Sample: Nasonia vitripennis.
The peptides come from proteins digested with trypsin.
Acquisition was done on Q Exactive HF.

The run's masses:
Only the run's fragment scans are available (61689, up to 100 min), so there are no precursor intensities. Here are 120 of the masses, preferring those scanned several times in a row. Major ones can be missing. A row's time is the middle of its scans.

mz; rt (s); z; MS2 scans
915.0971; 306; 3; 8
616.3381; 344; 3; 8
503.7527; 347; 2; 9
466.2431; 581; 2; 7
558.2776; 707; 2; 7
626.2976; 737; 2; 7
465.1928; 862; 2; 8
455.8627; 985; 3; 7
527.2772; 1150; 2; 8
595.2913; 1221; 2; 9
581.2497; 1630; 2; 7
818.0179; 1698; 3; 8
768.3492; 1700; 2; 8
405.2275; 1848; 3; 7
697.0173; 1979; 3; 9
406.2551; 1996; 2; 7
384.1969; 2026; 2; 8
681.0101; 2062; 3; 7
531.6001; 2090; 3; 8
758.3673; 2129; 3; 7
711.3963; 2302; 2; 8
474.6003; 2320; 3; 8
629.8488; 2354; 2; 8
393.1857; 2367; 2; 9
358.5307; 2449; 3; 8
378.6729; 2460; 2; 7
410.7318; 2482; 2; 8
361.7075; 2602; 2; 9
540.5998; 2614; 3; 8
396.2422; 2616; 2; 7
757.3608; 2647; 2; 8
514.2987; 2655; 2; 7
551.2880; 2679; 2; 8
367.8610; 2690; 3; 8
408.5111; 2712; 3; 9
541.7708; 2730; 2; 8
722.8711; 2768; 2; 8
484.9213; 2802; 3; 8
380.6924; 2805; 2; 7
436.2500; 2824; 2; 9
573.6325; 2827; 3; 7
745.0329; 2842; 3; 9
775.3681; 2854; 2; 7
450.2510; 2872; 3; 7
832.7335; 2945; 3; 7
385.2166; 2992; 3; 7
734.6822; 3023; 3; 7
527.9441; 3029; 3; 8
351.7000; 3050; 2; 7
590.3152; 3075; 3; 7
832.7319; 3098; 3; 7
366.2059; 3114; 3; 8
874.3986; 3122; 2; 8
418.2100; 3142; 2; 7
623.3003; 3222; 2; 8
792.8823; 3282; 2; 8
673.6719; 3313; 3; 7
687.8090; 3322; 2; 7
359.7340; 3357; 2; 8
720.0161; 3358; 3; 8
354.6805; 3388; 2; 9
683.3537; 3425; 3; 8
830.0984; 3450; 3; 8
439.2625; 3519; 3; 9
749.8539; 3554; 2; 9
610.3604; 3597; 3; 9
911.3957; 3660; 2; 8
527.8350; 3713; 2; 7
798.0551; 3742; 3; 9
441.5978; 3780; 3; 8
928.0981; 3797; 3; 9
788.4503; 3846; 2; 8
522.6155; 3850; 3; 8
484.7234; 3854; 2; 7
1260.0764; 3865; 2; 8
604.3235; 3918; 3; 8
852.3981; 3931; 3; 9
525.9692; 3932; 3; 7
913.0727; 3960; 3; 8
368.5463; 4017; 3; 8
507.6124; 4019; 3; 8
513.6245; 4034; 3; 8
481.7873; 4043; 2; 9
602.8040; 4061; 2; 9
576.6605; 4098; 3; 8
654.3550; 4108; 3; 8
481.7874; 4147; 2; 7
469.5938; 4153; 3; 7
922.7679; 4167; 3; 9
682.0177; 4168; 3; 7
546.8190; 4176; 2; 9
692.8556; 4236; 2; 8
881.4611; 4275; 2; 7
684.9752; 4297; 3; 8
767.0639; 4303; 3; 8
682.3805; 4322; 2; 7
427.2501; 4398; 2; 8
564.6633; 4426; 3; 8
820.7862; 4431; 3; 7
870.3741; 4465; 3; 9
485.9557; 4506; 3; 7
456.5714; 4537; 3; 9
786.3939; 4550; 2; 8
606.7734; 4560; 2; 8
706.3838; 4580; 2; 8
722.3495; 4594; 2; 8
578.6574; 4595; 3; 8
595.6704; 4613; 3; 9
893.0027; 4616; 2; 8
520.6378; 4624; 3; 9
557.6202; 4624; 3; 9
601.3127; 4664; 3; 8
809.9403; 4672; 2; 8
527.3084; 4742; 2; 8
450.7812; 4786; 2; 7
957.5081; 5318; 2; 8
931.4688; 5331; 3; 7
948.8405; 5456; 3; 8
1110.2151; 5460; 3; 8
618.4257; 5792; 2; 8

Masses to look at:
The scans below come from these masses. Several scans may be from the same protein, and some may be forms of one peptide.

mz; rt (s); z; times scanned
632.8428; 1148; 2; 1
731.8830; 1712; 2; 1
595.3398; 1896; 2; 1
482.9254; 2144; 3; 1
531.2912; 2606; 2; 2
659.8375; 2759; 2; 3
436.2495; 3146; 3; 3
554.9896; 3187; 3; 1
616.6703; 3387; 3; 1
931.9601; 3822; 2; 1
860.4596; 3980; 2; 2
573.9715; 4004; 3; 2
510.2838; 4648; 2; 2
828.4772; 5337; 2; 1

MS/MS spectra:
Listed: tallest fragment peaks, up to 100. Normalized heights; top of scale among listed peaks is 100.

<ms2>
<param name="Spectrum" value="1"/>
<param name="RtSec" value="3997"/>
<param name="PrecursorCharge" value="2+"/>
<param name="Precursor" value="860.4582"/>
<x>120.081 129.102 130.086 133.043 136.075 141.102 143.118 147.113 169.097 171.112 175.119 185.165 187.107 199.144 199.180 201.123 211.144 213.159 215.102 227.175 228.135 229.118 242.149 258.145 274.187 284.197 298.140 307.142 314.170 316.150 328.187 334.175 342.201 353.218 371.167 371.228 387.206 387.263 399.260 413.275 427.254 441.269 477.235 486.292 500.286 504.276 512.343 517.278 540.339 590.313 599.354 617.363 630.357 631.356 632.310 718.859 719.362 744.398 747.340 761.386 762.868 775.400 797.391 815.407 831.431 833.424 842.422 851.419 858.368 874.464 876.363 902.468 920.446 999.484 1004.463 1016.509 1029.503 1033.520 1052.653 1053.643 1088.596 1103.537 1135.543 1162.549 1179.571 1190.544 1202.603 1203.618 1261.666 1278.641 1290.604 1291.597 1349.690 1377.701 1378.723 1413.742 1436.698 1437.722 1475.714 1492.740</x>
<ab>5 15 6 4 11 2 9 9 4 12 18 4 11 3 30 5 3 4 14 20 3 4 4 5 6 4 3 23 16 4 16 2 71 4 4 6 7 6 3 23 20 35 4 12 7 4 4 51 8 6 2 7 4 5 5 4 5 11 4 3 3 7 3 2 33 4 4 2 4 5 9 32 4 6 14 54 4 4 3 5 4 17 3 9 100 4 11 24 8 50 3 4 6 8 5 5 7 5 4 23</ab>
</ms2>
Candidate: AVLSFVVKEDDPLC(cam)K
Probability: 0.90
Alternatives: none in contention
Source protein: m7GpppX diphosphatase (100121865, A0A7M7GFC5)
Fragment annotation: imm. F at 120.081, y1-H2O at 129.102, y1-NH3 at 130.086, imm. C(cam) at 133.043, a2 at 143.118, y1 at 147.113, b2 at 171.112, b3 at 284.197, y2 at 307.142, SFV internal at 334.175, b4-H2O at 353.218, b4 at 371.228, b5-H2O at 500.286, y4 at 517.278, b6-H2O at 599.354, b6 at 617.363, y5 at 632.310, y12²⁺ at 718.859, y12²⁺+i at 719.362, y6 at 747.340, y13²⁺ at 775.400, y7-H2O at 858.368, y7 at 876.363, y8 at 1004.463, b10 at 1088.596, y9 at 1103.537, y10 at 1202.603, b11 at 1203.618, y11 at 1349.690, b13 at 1413.742, y12 at 1436.698

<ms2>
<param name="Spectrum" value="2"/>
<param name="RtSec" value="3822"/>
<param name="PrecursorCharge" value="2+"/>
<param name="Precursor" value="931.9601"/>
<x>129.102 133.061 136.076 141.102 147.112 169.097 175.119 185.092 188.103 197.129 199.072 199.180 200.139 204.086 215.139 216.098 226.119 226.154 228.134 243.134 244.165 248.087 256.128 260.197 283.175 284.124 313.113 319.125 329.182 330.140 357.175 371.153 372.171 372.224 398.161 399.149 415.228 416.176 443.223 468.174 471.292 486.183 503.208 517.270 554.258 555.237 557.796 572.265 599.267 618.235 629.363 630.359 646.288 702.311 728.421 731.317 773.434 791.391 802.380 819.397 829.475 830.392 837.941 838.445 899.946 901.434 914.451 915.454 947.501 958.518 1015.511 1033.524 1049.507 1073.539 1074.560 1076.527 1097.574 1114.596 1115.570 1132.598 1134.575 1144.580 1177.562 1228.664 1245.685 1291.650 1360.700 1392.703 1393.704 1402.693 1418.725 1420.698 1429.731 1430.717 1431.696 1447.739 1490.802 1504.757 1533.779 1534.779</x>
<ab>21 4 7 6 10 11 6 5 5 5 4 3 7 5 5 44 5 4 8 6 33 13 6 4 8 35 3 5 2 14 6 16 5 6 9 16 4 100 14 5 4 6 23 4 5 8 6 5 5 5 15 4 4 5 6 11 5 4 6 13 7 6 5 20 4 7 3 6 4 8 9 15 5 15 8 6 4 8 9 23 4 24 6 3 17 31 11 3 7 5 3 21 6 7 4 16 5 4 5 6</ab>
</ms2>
Candidate: KYQENGVLTVIDSPADN
Probability: 0.99
Alternatives: none in contention
Source protein: m7GpppX diphosphatase (100121865, A0A7M7GFC5)
Fragment annotation: y1 at 133.061, imm. Y at 136.076, y2 at 248.087, SPA internal at 256.128, PAD internal at 284.124, y3 at 319.125, DSPA internal at 371.153, y4-H2O at 398.161, y4-NH3 at 399.149, y4 at 416.176, y5-NH3 at 486.183, y5 at 503.208, b9²⁺ at 517.270, b10-H2O²⁺ at 557.796, y6 at 618.235, b5-NH3 at 646.288, b6-H2O at 702.311, y7 at 731.317, b7-NH3 at 802.380, b7 at 819.397, y8 at 830.392, b8-NH3 at 915.454, b9-H2O at 1015.511, b9 at 1033.524, b10-H2O at 1114.596, b10-NH3 at 1115.570, b10 at 1132.598, b11-NH3 at 1228.664, b11 at 1245.685, b12 at 1360.700, b13-H2O at 1429.731, b13-NH3 at 1430.717, b13 at 1447.739

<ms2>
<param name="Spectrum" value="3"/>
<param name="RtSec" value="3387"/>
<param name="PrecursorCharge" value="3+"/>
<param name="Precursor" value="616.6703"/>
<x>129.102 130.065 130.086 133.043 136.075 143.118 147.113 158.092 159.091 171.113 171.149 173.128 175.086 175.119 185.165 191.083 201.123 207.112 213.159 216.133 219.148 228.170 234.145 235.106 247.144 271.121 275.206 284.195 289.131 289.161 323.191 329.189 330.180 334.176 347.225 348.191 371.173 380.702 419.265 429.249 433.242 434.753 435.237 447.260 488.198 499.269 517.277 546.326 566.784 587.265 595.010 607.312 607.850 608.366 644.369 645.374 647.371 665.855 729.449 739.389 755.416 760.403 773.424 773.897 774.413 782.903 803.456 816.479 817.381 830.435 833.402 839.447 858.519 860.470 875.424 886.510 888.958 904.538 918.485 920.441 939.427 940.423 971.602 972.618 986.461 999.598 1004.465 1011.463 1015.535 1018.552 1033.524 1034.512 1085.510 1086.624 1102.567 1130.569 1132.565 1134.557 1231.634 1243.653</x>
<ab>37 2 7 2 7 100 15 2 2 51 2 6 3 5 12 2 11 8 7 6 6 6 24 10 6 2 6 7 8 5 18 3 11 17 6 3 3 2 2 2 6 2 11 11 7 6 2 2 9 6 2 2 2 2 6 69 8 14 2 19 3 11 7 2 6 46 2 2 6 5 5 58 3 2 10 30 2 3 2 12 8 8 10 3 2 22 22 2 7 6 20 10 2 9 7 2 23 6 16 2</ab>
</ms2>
Against scan 1, this peptide measures about 128.09 Da heavier. The peaks in common include scan 1's b2, b3 and y1. Shifted by that mass: scan 1's y2 to 435.237 (y3 here), y4 to 645.374 (y5 here), y5 to 760.403 (y6 here), y6 to 875.424 (y7 here), y7 to 1004.465 (y8 here).
Candidate: AVLSFVVKEDDPLC(cam)KK
Probability: 0.99
Alternatives: none in contention
Source protein: m7GpppX diphosphatase (100121865, A0A7M7GFC5)
Fragment annotation: y1-H2O at 129.102, y1-NH3 at 130.086, imm. C(cam) at 133.043, a2 at 143.118, y1 at 147.113, b2 at 171.113, LS-CO internal at 173.128, VL-CO internal at 185.165, LS internal at 201.123, SF-CO internal at 207.112, VL internal at 213.159, FV-CO internal at 219.148, VK internal at 228.170, SF internal at 235.106, FV internal at 247.144, y2 at 275.206, b3 at 284.195, C(cam)K internal at 289.131, y5²⁺ at 323.191, LSF-H2O internal at 330.180, SFV internal at 334.176, LSF internal at 348.191, PLC(cam) internal at 371.173, y6²⁺ at 380.702, SFVV internal at 433.242, y3 at 435.237, VLSF internal at 447.260, KEDD internal at 488.198, PLC(cam)K internal at 499.269, y9²⁺ at 566.784, y10-H2O²⁺ at 607.312, y5 at 645.374, y11²⁺ at 665.855, y12²⁺ at 739.389, y6 at 760.403, y13-H2O²⁺ at 773.897, y13²⁺ at 782.903, y14-H2O²⁺ at 830.435, y14²⁺ at 839.447, y7 at 875.424, y8-H2O at 986.461, y8 at 1004.465, y9 at 1132.565, y10 at 1231.634

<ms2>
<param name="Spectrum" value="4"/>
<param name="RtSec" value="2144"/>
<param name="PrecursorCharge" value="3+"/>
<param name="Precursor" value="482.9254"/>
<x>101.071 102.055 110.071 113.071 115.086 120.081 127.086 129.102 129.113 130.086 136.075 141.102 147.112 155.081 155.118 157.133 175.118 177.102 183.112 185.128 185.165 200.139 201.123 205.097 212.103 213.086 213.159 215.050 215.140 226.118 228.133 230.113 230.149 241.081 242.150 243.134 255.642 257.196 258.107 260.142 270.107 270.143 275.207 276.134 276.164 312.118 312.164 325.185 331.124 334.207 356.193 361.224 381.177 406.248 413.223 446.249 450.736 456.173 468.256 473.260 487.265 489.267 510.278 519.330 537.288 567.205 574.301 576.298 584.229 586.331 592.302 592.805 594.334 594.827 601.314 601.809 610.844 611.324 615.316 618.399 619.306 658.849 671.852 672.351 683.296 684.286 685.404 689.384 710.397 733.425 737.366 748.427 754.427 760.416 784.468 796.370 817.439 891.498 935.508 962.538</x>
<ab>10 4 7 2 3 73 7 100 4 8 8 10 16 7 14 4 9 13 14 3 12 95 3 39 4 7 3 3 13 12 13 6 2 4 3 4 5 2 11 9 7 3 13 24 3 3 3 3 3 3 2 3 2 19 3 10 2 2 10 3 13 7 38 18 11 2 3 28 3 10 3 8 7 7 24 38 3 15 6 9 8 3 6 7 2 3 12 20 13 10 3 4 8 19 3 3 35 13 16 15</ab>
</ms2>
Candidate: NIQEAGTDVIMKK
Probability: 0.99
Alternatives: none in contention
Source protein: m7GpppX diphosphatase (100121865, A0A7M7GFC5)
Fragment annotation: imm. Q at 101.071, imm. E at 102.055, y1-H2O at 129.102, y1-NH3 at 130.086, y1 at 147.112, a2 at 200.139, AGT-H2O internal at 212.103, b2 at 228.133, AGT internal at 230.113, y2-H2O at 257.196, EAG internal at 258.107, y2 at 275.207, b3 at 356.193, y3 at 406.248, y8²⁺ at 446.249, y9-NH3²⁺ at 473.260, y4 at 519.330, y10-H2O²⁺ at 537.288, y11-H2O²⁺ at 601.314, y11-NH3²⁺ at 601.809, y5 at 618.399, y6 at 733.425, y7-NH3 at 817.439, y8 at 891.498, y9 at 962.538

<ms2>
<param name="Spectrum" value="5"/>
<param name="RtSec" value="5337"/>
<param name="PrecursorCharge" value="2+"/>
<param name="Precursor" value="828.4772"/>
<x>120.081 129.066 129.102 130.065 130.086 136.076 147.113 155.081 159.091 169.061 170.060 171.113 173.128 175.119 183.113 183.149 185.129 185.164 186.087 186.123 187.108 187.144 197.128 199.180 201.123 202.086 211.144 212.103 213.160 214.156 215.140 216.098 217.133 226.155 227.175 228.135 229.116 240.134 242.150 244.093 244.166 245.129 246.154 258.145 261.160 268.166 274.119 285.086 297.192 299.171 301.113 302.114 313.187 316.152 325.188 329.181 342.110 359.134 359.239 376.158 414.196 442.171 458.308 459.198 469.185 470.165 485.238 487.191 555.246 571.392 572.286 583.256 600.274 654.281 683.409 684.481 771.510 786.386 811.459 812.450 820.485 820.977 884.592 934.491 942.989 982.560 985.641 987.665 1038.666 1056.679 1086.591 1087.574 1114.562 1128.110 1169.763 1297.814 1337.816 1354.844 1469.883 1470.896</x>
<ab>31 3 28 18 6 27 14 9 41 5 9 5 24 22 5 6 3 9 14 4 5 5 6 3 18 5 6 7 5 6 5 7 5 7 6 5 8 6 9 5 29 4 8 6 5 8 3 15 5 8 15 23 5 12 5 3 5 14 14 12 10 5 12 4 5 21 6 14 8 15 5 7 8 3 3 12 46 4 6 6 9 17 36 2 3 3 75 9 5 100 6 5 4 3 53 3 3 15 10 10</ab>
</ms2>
Candidate: WDGQLATLSILVLAR
Probability: 0.99
Alternatives: none in contention
Source protein: m7GpppX diphosphatase (100121865, A0A7M7GFC5)
Fragment annotation: imm. W at 159.091, LS-CO internal at 173.128, y1 at 175.119, LS-H2O internal at 183.113, LA internal at 185.129, LV-CO internal at 185.164, GQ internal at 186.087, TL-CO internal at 187.144, TL-H2O internal at 197.128, IL-CO internal at 199.180, LS internal at 201.123, LV internal at 213.160, QL-CO internal at 214.156, TL internal at 215.140, IL internal at 227.175, QL internal at 242.150, y2 at 246.154, a2 at 274.119, GQL internal at 299.171, DGQ internal at 301.113, b2 at 302.114, QLA internal at 313.187, b3 at 359.134, y3 at 359.239, DGQL internal at 414.196, y4 at 458.308, a4 at 459.198, b4-H2O at 469.185, b4-NH3 at 470.165, b4 at 487.191, y5 at 571.392, a5 at 572.286, b5-NH3 at 583.256, b5 at 600.274, b6-NH3 at 654.281, y6 at 684.481, y7 at 771.510, y8 at 884.592, y9 at 985.641, y10-H2O at 1038.666, y10 at 1056.679, y11 at 1169.763, y12 at 1297.814, y13-NH3 at 1337.816, y13 at 1354.844, y14 at 1469.883, y14+i at 1470.896

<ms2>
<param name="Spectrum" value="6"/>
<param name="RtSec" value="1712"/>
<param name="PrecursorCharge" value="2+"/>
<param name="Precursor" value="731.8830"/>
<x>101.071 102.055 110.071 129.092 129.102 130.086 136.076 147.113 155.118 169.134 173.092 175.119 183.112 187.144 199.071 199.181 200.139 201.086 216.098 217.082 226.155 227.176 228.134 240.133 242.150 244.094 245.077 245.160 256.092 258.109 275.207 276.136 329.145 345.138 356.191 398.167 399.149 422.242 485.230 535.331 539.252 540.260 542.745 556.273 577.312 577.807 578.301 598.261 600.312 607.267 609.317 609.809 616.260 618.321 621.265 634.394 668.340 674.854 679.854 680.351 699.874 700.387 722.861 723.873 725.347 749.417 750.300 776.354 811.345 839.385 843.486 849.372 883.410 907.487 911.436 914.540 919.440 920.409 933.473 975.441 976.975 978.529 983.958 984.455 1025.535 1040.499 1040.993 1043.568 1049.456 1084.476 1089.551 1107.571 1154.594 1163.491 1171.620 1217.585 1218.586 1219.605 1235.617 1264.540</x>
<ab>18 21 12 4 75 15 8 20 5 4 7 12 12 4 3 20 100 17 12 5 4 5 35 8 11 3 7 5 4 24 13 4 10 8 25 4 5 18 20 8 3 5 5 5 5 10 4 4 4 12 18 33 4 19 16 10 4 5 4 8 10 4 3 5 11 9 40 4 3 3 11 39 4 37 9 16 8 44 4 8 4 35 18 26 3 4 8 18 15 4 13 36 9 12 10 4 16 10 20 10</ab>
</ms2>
Relative to scan 4, the neutral mass is about 16.00 Da heavier. Recurring here: scan 4's b2, b3, y1 and y2. Moved by the same mass: scan 4's y3 to 422.242, y4 to 535.331, y5 to 634.394, y6 to 749.417, y8 to 907.487.
Candidate: NIQEAGTDVIM(ox)KK
Probability: 0.99
Alternatives: none in contention
Source protein: m7GpppX diphosphatase (100121865, A0A7M7GFC5)
Fragment annotation: imm. Q at 101.071, imm. E at 102.055, y1-H2O at 129.102, y1-NH3 at 130.086, y1 at 147.113, a2 at 200.139, b2 at 228.134, EAG internal at 258.109, y2 at 275.207, QEA internal at 329.145, AGTD internal at 345.138, b3 at 356.191, y3 at 422.242, b4 at 485.230, y4 at 535.331, b5-NH3 at 539.252, b5 at 556.273, y11-H2O²⁺ at 609.317, y11-NH3²⁺ at 609.809, y11²⁺ at 618.321, y5 at 634.394, y12²⁺ at 674.854, y6 at 749.417, b8-H2O at 811.345, y8-CH4SO at 843.486, y8 at 907.487, y9 at 978.529, y10-CH4SO at 1043.568, y10-H2O at 1089.551, y10 at 1107.571, y11-CH4SO at 1171.620, y11-NH3 at 1218.586, y11 at 1235.617

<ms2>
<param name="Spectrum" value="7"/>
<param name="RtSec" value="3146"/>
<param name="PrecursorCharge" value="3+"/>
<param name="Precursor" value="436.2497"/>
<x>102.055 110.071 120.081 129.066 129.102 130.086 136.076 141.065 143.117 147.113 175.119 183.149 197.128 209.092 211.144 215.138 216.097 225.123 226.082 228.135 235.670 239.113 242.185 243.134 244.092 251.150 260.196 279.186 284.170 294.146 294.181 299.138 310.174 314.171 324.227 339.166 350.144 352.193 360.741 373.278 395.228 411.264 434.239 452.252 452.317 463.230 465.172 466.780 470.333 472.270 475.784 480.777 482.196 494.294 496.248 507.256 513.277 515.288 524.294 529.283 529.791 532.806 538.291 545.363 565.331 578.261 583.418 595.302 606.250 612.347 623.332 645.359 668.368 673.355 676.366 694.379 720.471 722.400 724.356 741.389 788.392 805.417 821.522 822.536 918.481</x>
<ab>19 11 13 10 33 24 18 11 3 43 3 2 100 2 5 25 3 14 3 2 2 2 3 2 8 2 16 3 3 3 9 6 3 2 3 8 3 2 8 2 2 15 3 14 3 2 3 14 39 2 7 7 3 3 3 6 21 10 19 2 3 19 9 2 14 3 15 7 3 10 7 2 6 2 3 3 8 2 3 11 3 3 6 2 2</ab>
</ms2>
Candidate: ELNETHLPLLK
Probability: 0.99
Alternatives: none in contention
Source protein: m7GpppX diphosphatase (100121865, A0A7M7GFC5)
Fragment annotation: a1 at 102.055, imm. H at 110.071, y1-H2O at 129.102, y1-NH3 at 130.086, y1 at 147.113, LP-CO internal at 183.149, LP internal at 211.144, a2 at 215.138, NE-CO internal at 216.097, b2-H2O at 225.123, NE-H2O internal at 226.082, LN internal at 228.135, y4²⁺ at 235.670, TH internal at 239.113, y2-H2O at 242.185, b2 at 243.134, NE internal at 244.092, HL internal at 251.150, y2 at 260.196, LPL internal at 324.227, b3-H2O at 339.166, y6²⁺ at 360.741, y3 at 373.278, y7²⁺ at 411.264, y8-H2O²⁺ at 466.780, y4 at 470.333, y8²⁺ at 475.784, NETH internal at 482.196, y9-NH3²⁺ at 524.294, y9²⁺ at 532.806, y5 at 583.418, y6 at 720.471, y7 at 821.522
Further peaks fit a co-eluting peptide: QRLDVELGTFK/3 at m/z 435.91, with y2 at 294.181, y3 at 395.228, y4 at 452.252, b4 at 513.277, y5 at 565.331, b5 at 612.347, y6 at 694.379, b6 at 741.389

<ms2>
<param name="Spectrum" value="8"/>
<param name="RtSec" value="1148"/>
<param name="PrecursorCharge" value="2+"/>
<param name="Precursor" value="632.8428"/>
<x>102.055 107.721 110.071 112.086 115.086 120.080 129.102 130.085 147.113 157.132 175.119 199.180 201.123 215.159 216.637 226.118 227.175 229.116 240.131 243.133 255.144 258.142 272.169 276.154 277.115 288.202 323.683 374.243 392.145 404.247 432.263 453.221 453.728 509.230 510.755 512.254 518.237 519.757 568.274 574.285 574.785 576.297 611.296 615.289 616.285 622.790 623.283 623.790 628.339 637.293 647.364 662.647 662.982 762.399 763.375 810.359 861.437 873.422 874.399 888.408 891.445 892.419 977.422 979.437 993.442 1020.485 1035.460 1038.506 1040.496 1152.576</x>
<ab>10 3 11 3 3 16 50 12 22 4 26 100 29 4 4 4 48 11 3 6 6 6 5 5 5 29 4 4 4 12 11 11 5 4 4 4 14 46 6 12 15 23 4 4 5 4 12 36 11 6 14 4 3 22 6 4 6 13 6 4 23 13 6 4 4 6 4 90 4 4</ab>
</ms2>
Candidate: IIFEDKDKEK
Probability: 0.99
Alternatives: none in contention
Source protein: m7GpppX diphosphatase (100121865, A0A7M7GFC5)
Fragment annotation: imm. E at 102.055, imm. F at 120.080, y1-H2O at 129.102, y1-NH3 at 130.085, y1 at 147.113, a2 at 199.180, b2 at 227.175, y2-H2O at 258.142, y2 at 276.154, FE internal at 277.115, b3 at 374.243, FED internal at 392.145, y3 at 404.247, y8-H2O²⁺ at 510.755, y8²⁺ at 519.757, y9²⁺ at 576.297, y5 at 647.364, y6 at 762.399, b7 at 861.437, y7-H2O at 873.422, y7-NH3 at 874.399, y7 at 891.445, y8-H2O at 1020.485, y8 at 1038.506

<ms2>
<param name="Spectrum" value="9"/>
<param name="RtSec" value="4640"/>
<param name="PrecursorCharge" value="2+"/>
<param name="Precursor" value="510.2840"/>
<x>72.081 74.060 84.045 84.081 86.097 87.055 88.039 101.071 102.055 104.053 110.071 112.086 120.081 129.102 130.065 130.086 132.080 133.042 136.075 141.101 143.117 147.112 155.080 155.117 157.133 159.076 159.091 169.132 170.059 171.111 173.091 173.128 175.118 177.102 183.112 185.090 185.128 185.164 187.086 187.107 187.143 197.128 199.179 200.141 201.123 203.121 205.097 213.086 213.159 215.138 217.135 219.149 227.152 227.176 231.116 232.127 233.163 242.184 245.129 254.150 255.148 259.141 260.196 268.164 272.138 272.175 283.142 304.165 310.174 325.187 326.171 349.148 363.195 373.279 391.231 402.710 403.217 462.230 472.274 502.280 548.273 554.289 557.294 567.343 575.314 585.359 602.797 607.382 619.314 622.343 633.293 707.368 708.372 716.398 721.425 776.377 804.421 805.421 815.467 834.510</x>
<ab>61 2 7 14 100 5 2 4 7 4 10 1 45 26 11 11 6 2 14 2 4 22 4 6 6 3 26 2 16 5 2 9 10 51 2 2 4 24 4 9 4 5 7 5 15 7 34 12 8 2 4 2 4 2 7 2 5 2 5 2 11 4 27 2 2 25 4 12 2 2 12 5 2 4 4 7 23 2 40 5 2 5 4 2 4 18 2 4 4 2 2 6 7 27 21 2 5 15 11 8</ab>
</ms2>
Candidate: GFVMLPDLK
Probability: 0.99
Alternatives: none in contention
Source protein: m7GpppX diphosphatase (100121865, A0A7M7GFC5)
Fragment annotation: imm. V at 72.081, imm. K-NH3 at 84.081, imm. L/I at 86.097, imm. D at 88.039, imm. M at 104.053, imm. F at 120.081, y1-H2O at 129.102, y1-NH3 at 130.086, y1 at 147.112, a2 at 177.102, PD-CO internal at 185.090, b2-H2O at 187.086, VM-CO internal at 203.121, b2 at 205.097, PD internal at 213.086, ML-CO internal at 217.135, VM internal at 231.116, y2-H2O at 242.184, ML internal at 245.129, y2 at 260.196, b3 at 304.165, LPD internal at 326.171, y4 at 472.274, y5-H2O at 567.343, y5 at 585.359, y6 at 716.398, y7 at 815.467

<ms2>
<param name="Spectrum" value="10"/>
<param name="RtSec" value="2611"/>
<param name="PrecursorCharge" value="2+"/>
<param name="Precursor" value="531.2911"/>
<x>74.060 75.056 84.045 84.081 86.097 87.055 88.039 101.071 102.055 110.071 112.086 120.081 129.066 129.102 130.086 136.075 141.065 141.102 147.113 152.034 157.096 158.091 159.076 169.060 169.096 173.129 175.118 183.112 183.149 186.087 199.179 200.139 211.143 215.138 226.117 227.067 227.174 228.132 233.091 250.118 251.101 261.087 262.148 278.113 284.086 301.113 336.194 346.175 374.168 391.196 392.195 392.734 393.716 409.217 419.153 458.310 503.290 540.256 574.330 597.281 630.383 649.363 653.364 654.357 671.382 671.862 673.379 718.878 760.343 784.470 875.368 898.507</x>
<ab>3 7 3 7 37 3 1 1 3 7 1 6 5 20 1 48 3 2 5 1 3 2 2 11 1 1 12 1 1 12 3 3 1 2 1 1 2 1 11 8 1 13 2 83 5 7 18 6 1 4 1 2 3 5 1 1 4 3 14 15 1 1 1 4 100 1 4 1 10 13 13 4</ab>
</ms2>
Candidate: YNLPASQLR
Probability: 0.99
Alternatives: none in contention
Source protein: m7GpppX diphosphatase (100121865, A0A7M7GFC5)
Fragment annotation: imm. Q-NH3 at 84.045, imm. L/I at 86.097, imm. N at 87.055, imm. Q at 101.071, imm. R-NH3 at 112.086, imm. Y at 136.075, AS-H2O internal at 141.065, PA-CO internal at 141.102, y1-NH3 at 158.091, AS internal at 159.076, PA internal at 169.096, y1 at 175.118, LP-CO internal at 183.149, NL-CO internal at 200.139, LP internal at 211.143, NL internal at 228.132, a2 at 250.118, b2-NH3 at 261.087, b2 at 278.113, y6²⁺ at 336.194, b3-NH3 at 374.168, b3 at 391.196, y7²⁺ at 392.734, y4 at 503.290, y5 at 574.330, y6-H2O at 653.364, y6-NH3 at 654.357, y6 at 671.382, y7 at 784.470, y8 at 898.507

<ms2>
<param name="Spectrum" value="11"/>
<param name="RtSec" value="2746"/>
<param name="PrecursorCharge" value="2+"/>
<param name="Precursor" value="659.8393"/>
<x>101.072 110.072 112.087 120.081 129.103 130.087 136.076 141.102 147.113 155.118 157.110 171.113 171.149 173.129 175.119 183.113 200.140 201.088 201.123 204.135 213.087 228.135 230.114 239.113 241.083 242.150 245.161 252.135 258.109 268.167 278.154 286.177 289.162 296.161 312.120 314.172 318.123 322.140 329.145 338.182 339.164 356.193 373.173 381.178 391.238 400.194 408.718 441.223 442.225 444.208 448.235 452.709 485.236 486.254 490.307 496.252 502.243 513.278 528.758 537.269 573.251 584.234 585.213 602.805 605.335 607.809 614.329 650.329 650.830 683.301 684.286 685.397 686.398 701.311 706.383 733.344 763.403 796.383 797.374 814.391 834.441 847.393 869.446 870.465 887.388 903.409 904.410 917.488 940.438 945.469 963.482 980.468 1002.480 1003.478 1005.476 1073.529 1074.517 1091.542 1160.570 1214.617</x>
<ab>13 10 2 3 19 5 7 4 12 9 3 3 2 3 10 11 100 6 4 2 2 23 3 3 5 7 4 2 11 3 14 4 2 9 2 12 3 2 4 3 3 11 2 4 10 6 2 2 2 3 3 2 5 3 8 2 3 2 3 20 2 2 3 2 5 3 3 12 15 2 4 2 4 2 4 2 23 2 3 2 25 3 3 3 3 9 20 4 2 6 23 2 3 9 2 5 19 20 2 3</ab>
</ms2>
Against scan 4, the neutral mass is about 128.09 Da lighter. Recurring here: that scan's b2, b3 and y1. Shifted by that mass: scan 4's y3 to 278.154 (y2 here), y4 to 391.238 (y3 here), y5 to 490.307 (y4 here), y6 to 605.335 (y5 here), y8 to 763.403 (y7 here).
Candidate: NIQEAGTDVIMK
Probability: 0.99
Alternatives: none in contention
Source protein: m7GpppX diphosphatase (100121865, A0A7M7GFC5)
Fragment annotation: imm. Q at 101.072, y1-H2O at 129.103, y1-NH3 at 130.087, y1 at 147.113, a2 at 200.140, EA internal at 201.088, b2 at 228.135, AGT internal at 230.114, IQ internal at 242.150, QE internal at 258.109, y2 at 278.154, QEA internal at 329.145, b3-H2O at 338.182, b3-NH3 at 339.164, b3 at 356.193, GTDV internal at 373.173, y3 at 391.238, y8-H2O²⁺ at 408.718, b4 at 485.236, y4 at 490.307, y10-H2O²⁺ at 537.269, y5 at 605.335, prec-H2O²⁺ at 650.830, y6 at 706.383, y7 at 763.403, y8 at 834.441, y9-H2O at 945.469, y9 at 963.482, y10-H2O at 1073.529, y10-NH3 at 1074.517, y10 at 1091.542
Further peaks fit a co-eluting peptide: RQDILNELC(cam)R/2 at m/z 658.85, with y1 at 175.119, b3 at 400.194, y3 at 448.235, b4 at 513.278, b7 at 869.446, y7 at 917.488, y9 at 1160.570

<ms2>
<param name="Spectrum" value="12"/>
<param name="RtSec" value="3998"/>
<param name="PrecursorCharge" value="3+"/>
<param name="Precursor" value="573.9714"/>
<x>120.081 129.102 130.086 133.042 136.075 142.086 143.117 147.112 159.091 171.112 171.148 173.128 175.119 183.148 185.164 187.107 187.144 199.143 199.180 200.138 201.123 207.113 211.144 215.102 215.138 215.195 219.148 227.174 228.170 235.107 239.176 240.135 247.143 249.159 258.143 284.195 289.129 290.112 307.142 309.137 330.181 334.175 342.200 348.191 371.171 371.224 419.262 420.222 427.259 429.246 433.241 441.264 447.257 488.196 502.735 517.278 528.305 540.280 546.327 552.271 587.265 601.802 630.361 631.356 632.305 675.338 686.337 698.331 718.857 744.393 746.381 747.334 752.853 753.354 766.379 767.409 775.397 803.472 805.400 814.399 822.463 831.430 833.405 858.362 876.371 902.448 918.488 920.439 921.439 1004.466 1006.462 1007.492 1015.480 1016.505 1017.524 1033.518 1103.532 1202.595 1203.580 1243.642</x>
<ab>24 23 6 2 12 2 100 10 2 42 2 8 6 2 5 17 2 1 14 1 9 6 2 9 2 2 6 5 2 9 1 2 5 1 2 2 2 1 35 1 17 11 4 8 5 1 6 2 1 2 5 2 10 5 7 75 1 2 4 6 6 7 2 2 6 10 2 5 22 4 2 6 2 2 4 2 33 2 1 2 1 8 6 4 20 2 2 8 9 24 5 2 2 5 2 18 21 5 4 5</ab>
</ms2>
Same neutral mass as scan 1, at another charge and at about the same time. The peaks in common include that scan's y5, y6, y7, y8, y9, y10, y12²⁺ and y13²⁺.
Candidate: AVLSFVVKEDDPLC(cam)K
Probability: 0.99
Alternatives: none in contention
Source protein: m7GpppX diphosphatase (100121865, A0A7M7GFC5)
Fragment annotation: imm. F at 120.081, y1-H2O at 129.102, y1-NH3 at 130.086, imm. C(cam) at 133.042, a2 at 143.117, y1 at 147.112, b2 at 171.112, VV-CO internal at 171.148, LS-CO internal at 173.128, PL-CO internal at 183.148, VV internal at 199.143, LS internal at 201.123, SF-CO internal at 207.113, PL internal at 211.144, FV-CO internal at 219.148, VK internal at 228.170, SF internal at 235.107, KE-H2O internal at 240.135, FV internal at 247.143, KE internal at 258.143, b3 at 284.195, y2-H2O at 289.129, y2-NH3 at 290.112, y2 at 307.142, LSF-H2O internal at 330.181, SFV internal at 334.175, LSF internal at 348.191, PLC(cam) internal at 371.171, b4 at 371.224, y3 at 420.222, SFVV internal at 433.241, VLSF internal at 447.257, KEDD internal at 488.196, y8²⁺ at 502.735, y4 at 517.278, y9²⁺ at 552.271, y10²⁺ at 601.802, y5 at 632.305, y11²⁺ at 675.338, y12²⁺ at 718.857, y6 at 747.334, y13²⁺ at 775.397, y7-H2O at 858.362, y7 at 876.371, y8 at 1004.466, y9 at 1103.532, y10 at 1202.595

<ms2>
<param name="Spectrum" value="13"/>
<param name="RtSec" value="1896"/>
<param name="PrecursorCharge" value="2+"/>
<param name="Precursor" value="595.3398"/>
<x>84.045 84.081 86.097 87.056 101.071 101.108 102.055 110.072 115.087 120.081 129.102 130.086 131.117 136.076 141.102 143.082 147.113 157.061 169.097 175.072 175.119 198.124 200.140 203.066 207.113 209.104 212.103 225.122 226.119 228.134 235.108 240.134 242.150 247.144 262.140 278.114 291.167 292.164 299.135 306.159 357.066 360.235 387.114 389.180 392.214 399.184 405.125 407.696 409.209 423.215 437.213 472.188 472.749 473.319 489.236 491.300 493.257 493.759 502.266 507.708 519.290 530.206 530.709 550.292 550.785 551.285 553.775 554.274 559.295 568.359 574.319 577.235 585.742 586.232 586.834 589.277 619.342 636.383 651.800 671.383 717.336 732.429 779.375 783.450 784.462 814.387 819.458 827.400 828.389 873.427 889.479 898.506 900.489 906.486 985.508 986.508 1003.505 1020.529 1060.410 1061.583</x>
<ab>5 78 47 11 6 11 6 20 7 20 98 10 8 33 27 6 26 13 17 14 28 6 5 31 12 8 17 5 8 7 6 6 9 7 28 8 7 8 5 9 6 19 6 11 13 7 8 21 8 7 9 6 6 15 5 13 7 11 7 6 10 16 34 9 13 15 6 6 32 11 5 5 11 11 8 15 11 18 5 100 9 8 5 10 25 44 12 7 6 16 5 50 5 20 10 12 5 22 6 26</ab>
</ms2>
Relative to scan 10, the neutral mass is about 128.10 Da heavier. Recurring here: that scan's y1, y6, y7 and y8. Shifted by that mass: scan 10's b3 to 519.290 (b4 here).
Candidate: KYNLPASQLR
Probability: 0.99
Alternatives: none in contention
Source protein: m7GpppX diphosphatase (100121865, A0A7M7GFC5)
Fragment annotation: imm. Q-NH3 at 84.045, imm. K-NH3 at 84.081, imm. L/I at 86.097, imm. N at 87.056, imm. Q at 101.071, a1 at 101.108, imm. Y at 136.076, y1 at 175.119, b2 at 292.164, b3-NH3 at 389.180, b4-NH3 at 502.266, b4 at 519.290, y6 at 671.383, y7 at 784.462, y8 at 898.506
Further peaks fit a co-eluting peptide: APNSSLNLTGSK/2 at m/z 594.81, with y1 at 147.113, b2 at 169.097, y3 at 291.167, y4 at 392.214, y6 at 619.342, y8 at 819.458, y9 at 906.486, y10 at 1020.529

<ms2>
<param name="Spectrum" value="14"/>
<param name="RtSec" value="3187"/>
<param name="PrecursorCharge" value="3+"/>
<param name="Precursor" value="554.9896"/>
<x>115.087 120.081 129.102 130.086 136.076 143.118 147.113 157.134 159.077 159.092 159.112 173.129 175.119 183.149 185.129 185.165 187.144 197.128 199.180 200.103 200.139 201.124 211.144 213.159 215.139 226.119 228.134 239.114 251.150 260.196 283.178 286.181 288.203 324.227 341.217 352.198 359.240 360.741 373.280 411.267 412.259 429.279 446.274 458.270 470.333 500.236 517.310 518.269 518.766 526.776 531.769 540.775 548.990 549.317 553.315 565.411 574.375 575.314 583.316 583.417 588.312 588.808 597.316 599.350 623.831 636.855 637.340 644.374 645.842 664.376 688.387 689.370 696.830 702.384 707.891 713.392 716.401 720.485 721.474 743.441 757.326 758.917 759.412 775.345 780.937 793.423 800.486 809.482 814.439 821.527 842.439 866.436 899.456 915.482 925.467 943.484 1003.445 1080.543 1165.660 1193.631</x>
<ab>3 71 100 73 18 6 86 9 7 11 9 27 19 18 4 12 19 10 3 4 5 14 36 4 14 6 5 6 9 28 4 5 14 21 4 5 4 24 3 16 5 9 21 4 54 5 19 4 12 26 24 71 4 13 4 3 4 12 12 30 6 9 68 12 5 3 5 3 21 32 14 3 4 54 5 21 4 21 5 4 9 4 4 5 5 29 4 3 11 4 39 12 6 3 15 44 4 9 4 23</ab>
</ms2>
Compared with scan 7, the neutral mass is about 356.22 Da heavier. Recurring here: that scan's y1, y2, y3, y4, y5, y6²⁺, y7 and y7²⁺. Shifted by that mass: scan 7's b2 to 599.350 (b5 here).
Candidate: SLRELNETHLPLLK
Probability: 0.99
Alternatives: none in contention
Source protein: m7GpppX diphosphatase (100121865, A0A7M7GFC5)
Fragment annotation: y1-H2O at 129.102, y1-NH3 at 130.086, y1 at 147.113, a2 at 173.129, LP-CO internal at 183.149, y3²⁺ at 187.144, LN-CO internal at 200.139, b2 at 201.124, LP internal at 211.144, LN internal at 228.134, TH internal at 239.114, HL internal at 251.150, y2 at 260.196, LPL internal at 324.227, THL internal at 352.198, y6²⁺ at 360.741, y3 at 373.280, y7²⁺ at 411.267, y4 at 470.333, b9-H2O²⁺ at 531.769, b9²⁺ at 540.775, prec-H2O³⁺ at 548.990, prec-NH3³⁺ at 549.317, y5 at 583.417, b10-H2O²⁺ at 588.312, b10-NH3²⁺ at 588.808, b10²⁺ at 597.316, b5 at 599.350, b11²⁺ at 645.842, b12²⁺ at 702.384, b6 at 713.392, a7 at 814.439, y7 at 821.527, b7 at 842.439, b8-H2O at 925.467, b8 at 943.484, b9 at 1080.543, b10 at 1193.631

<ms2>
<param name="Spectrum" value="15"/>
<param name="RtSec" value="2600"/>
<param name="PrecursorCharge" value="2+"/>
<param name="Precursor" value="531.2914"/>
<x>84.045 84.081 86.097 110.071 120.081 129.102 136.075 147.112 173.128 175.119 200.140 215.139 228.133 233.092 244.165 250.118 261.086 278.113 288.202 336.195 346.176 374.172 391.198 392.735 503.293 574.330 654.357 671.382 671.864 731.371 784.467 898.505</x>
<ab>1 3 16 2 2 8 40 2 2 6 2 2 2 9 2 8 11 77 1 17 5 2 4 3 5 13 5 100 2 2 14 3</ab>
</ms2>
The same precursor as scan 10 and at about the same time. The peaks in common include that scan's y1, y4, y5, y6, y6²⁺, y7, y7²⁺ and y8.
Candidate: YNLPASQLR
Probability: 0.99
Alternatives: none in contention
Source protein: m7GpppX diphosphatase (100121865, A0A7M7GFC5)
Fragment annotation: imm. Q-NH3 at 84.045, imm. L/I at 86.097, imm. Y at 136.075, y1 at 175.119, NL-CO internal at 200.140, NL internal at 228.133, a2 at 250.118, b2-NH3 at 261.086, b2 at 278.113, y2 at 288.202, y6²⁺ at 336.195, b3-NH3 at 374.172, b3 at 391.198, y7²⁺ at 392.735, y4 at 503.293, y5 at 574.330, y6-NH3 at 654.357, y6 at 671.382, y7 at 784.467, y8 at 898.505

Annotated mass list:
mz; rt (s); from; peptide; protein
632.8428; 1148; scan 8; IIFEDKDKEK; m7GpppX diphosphatase (A0A7M7GFC5)
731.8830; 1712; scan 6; NIQEAGTDVIM(ox)KK; m7GpppX diphosphatase (A0A7M7GFC5)
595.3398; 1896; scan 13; KYNLPASQLR; m7GpppX diphosphatase (A0A7M7GFC5)
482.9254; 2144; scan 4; NIQEAGTDVIMKK; m7GpppX diphosphatase (A0A7M7GFC5)
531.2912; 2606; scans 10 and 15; YNLPASQLR; m7GpppX diphosphatase (A0A7M7GFC5)
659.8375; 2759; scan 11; NIQEAGTDVIMK; m7GpppX diphosphatase (A0A7M7GFC5)
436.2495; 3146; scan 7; ELNETHLPLLK; m7GpppX diphosphatase (A0A7M7GFC5)
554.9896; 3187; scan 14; SLRELNETHLPLLK; m7GpppX diphosphatase (A0A7M7GFC5)
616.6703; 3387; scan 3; AVLSFVVKEDDPLC(cam)KK; m7GpppX diphosphatase (A0A7M7GFC5)
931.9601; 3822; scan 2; KYQENGVLTVIDSPADN; m7GpppX diphosphatase (A0A7M7GFC5)
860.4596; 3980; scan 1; AVLSFVVKEDDPLC(cam)K; m7GpppX diphosphatase (A0A7M7GFC5)
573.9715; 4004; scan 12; AVLSFVVKEDDPLC(cam)K; m7GpppX diphosphatase (A0A7M7GFC5)
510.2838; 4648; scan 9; GFVMLPDLK; m7GpppX diphosphatase (A0A7M7GFC5)
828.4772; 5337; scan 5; WDGQLATLSILVLAR; m7GpppX diphosphatase (A0A7M7GFC5)

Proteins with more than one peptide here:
- Scans 1, 2, 3, 4, 5, 6, 7, 8, 9, 10, 11, 12, 13, 14 and 15: 12 peptides of m7GpppX diphosphatase (100121865, A0A7M7GFC5). These scans cover residues 191-224, 229-264 and 315-346 of its 346 residues.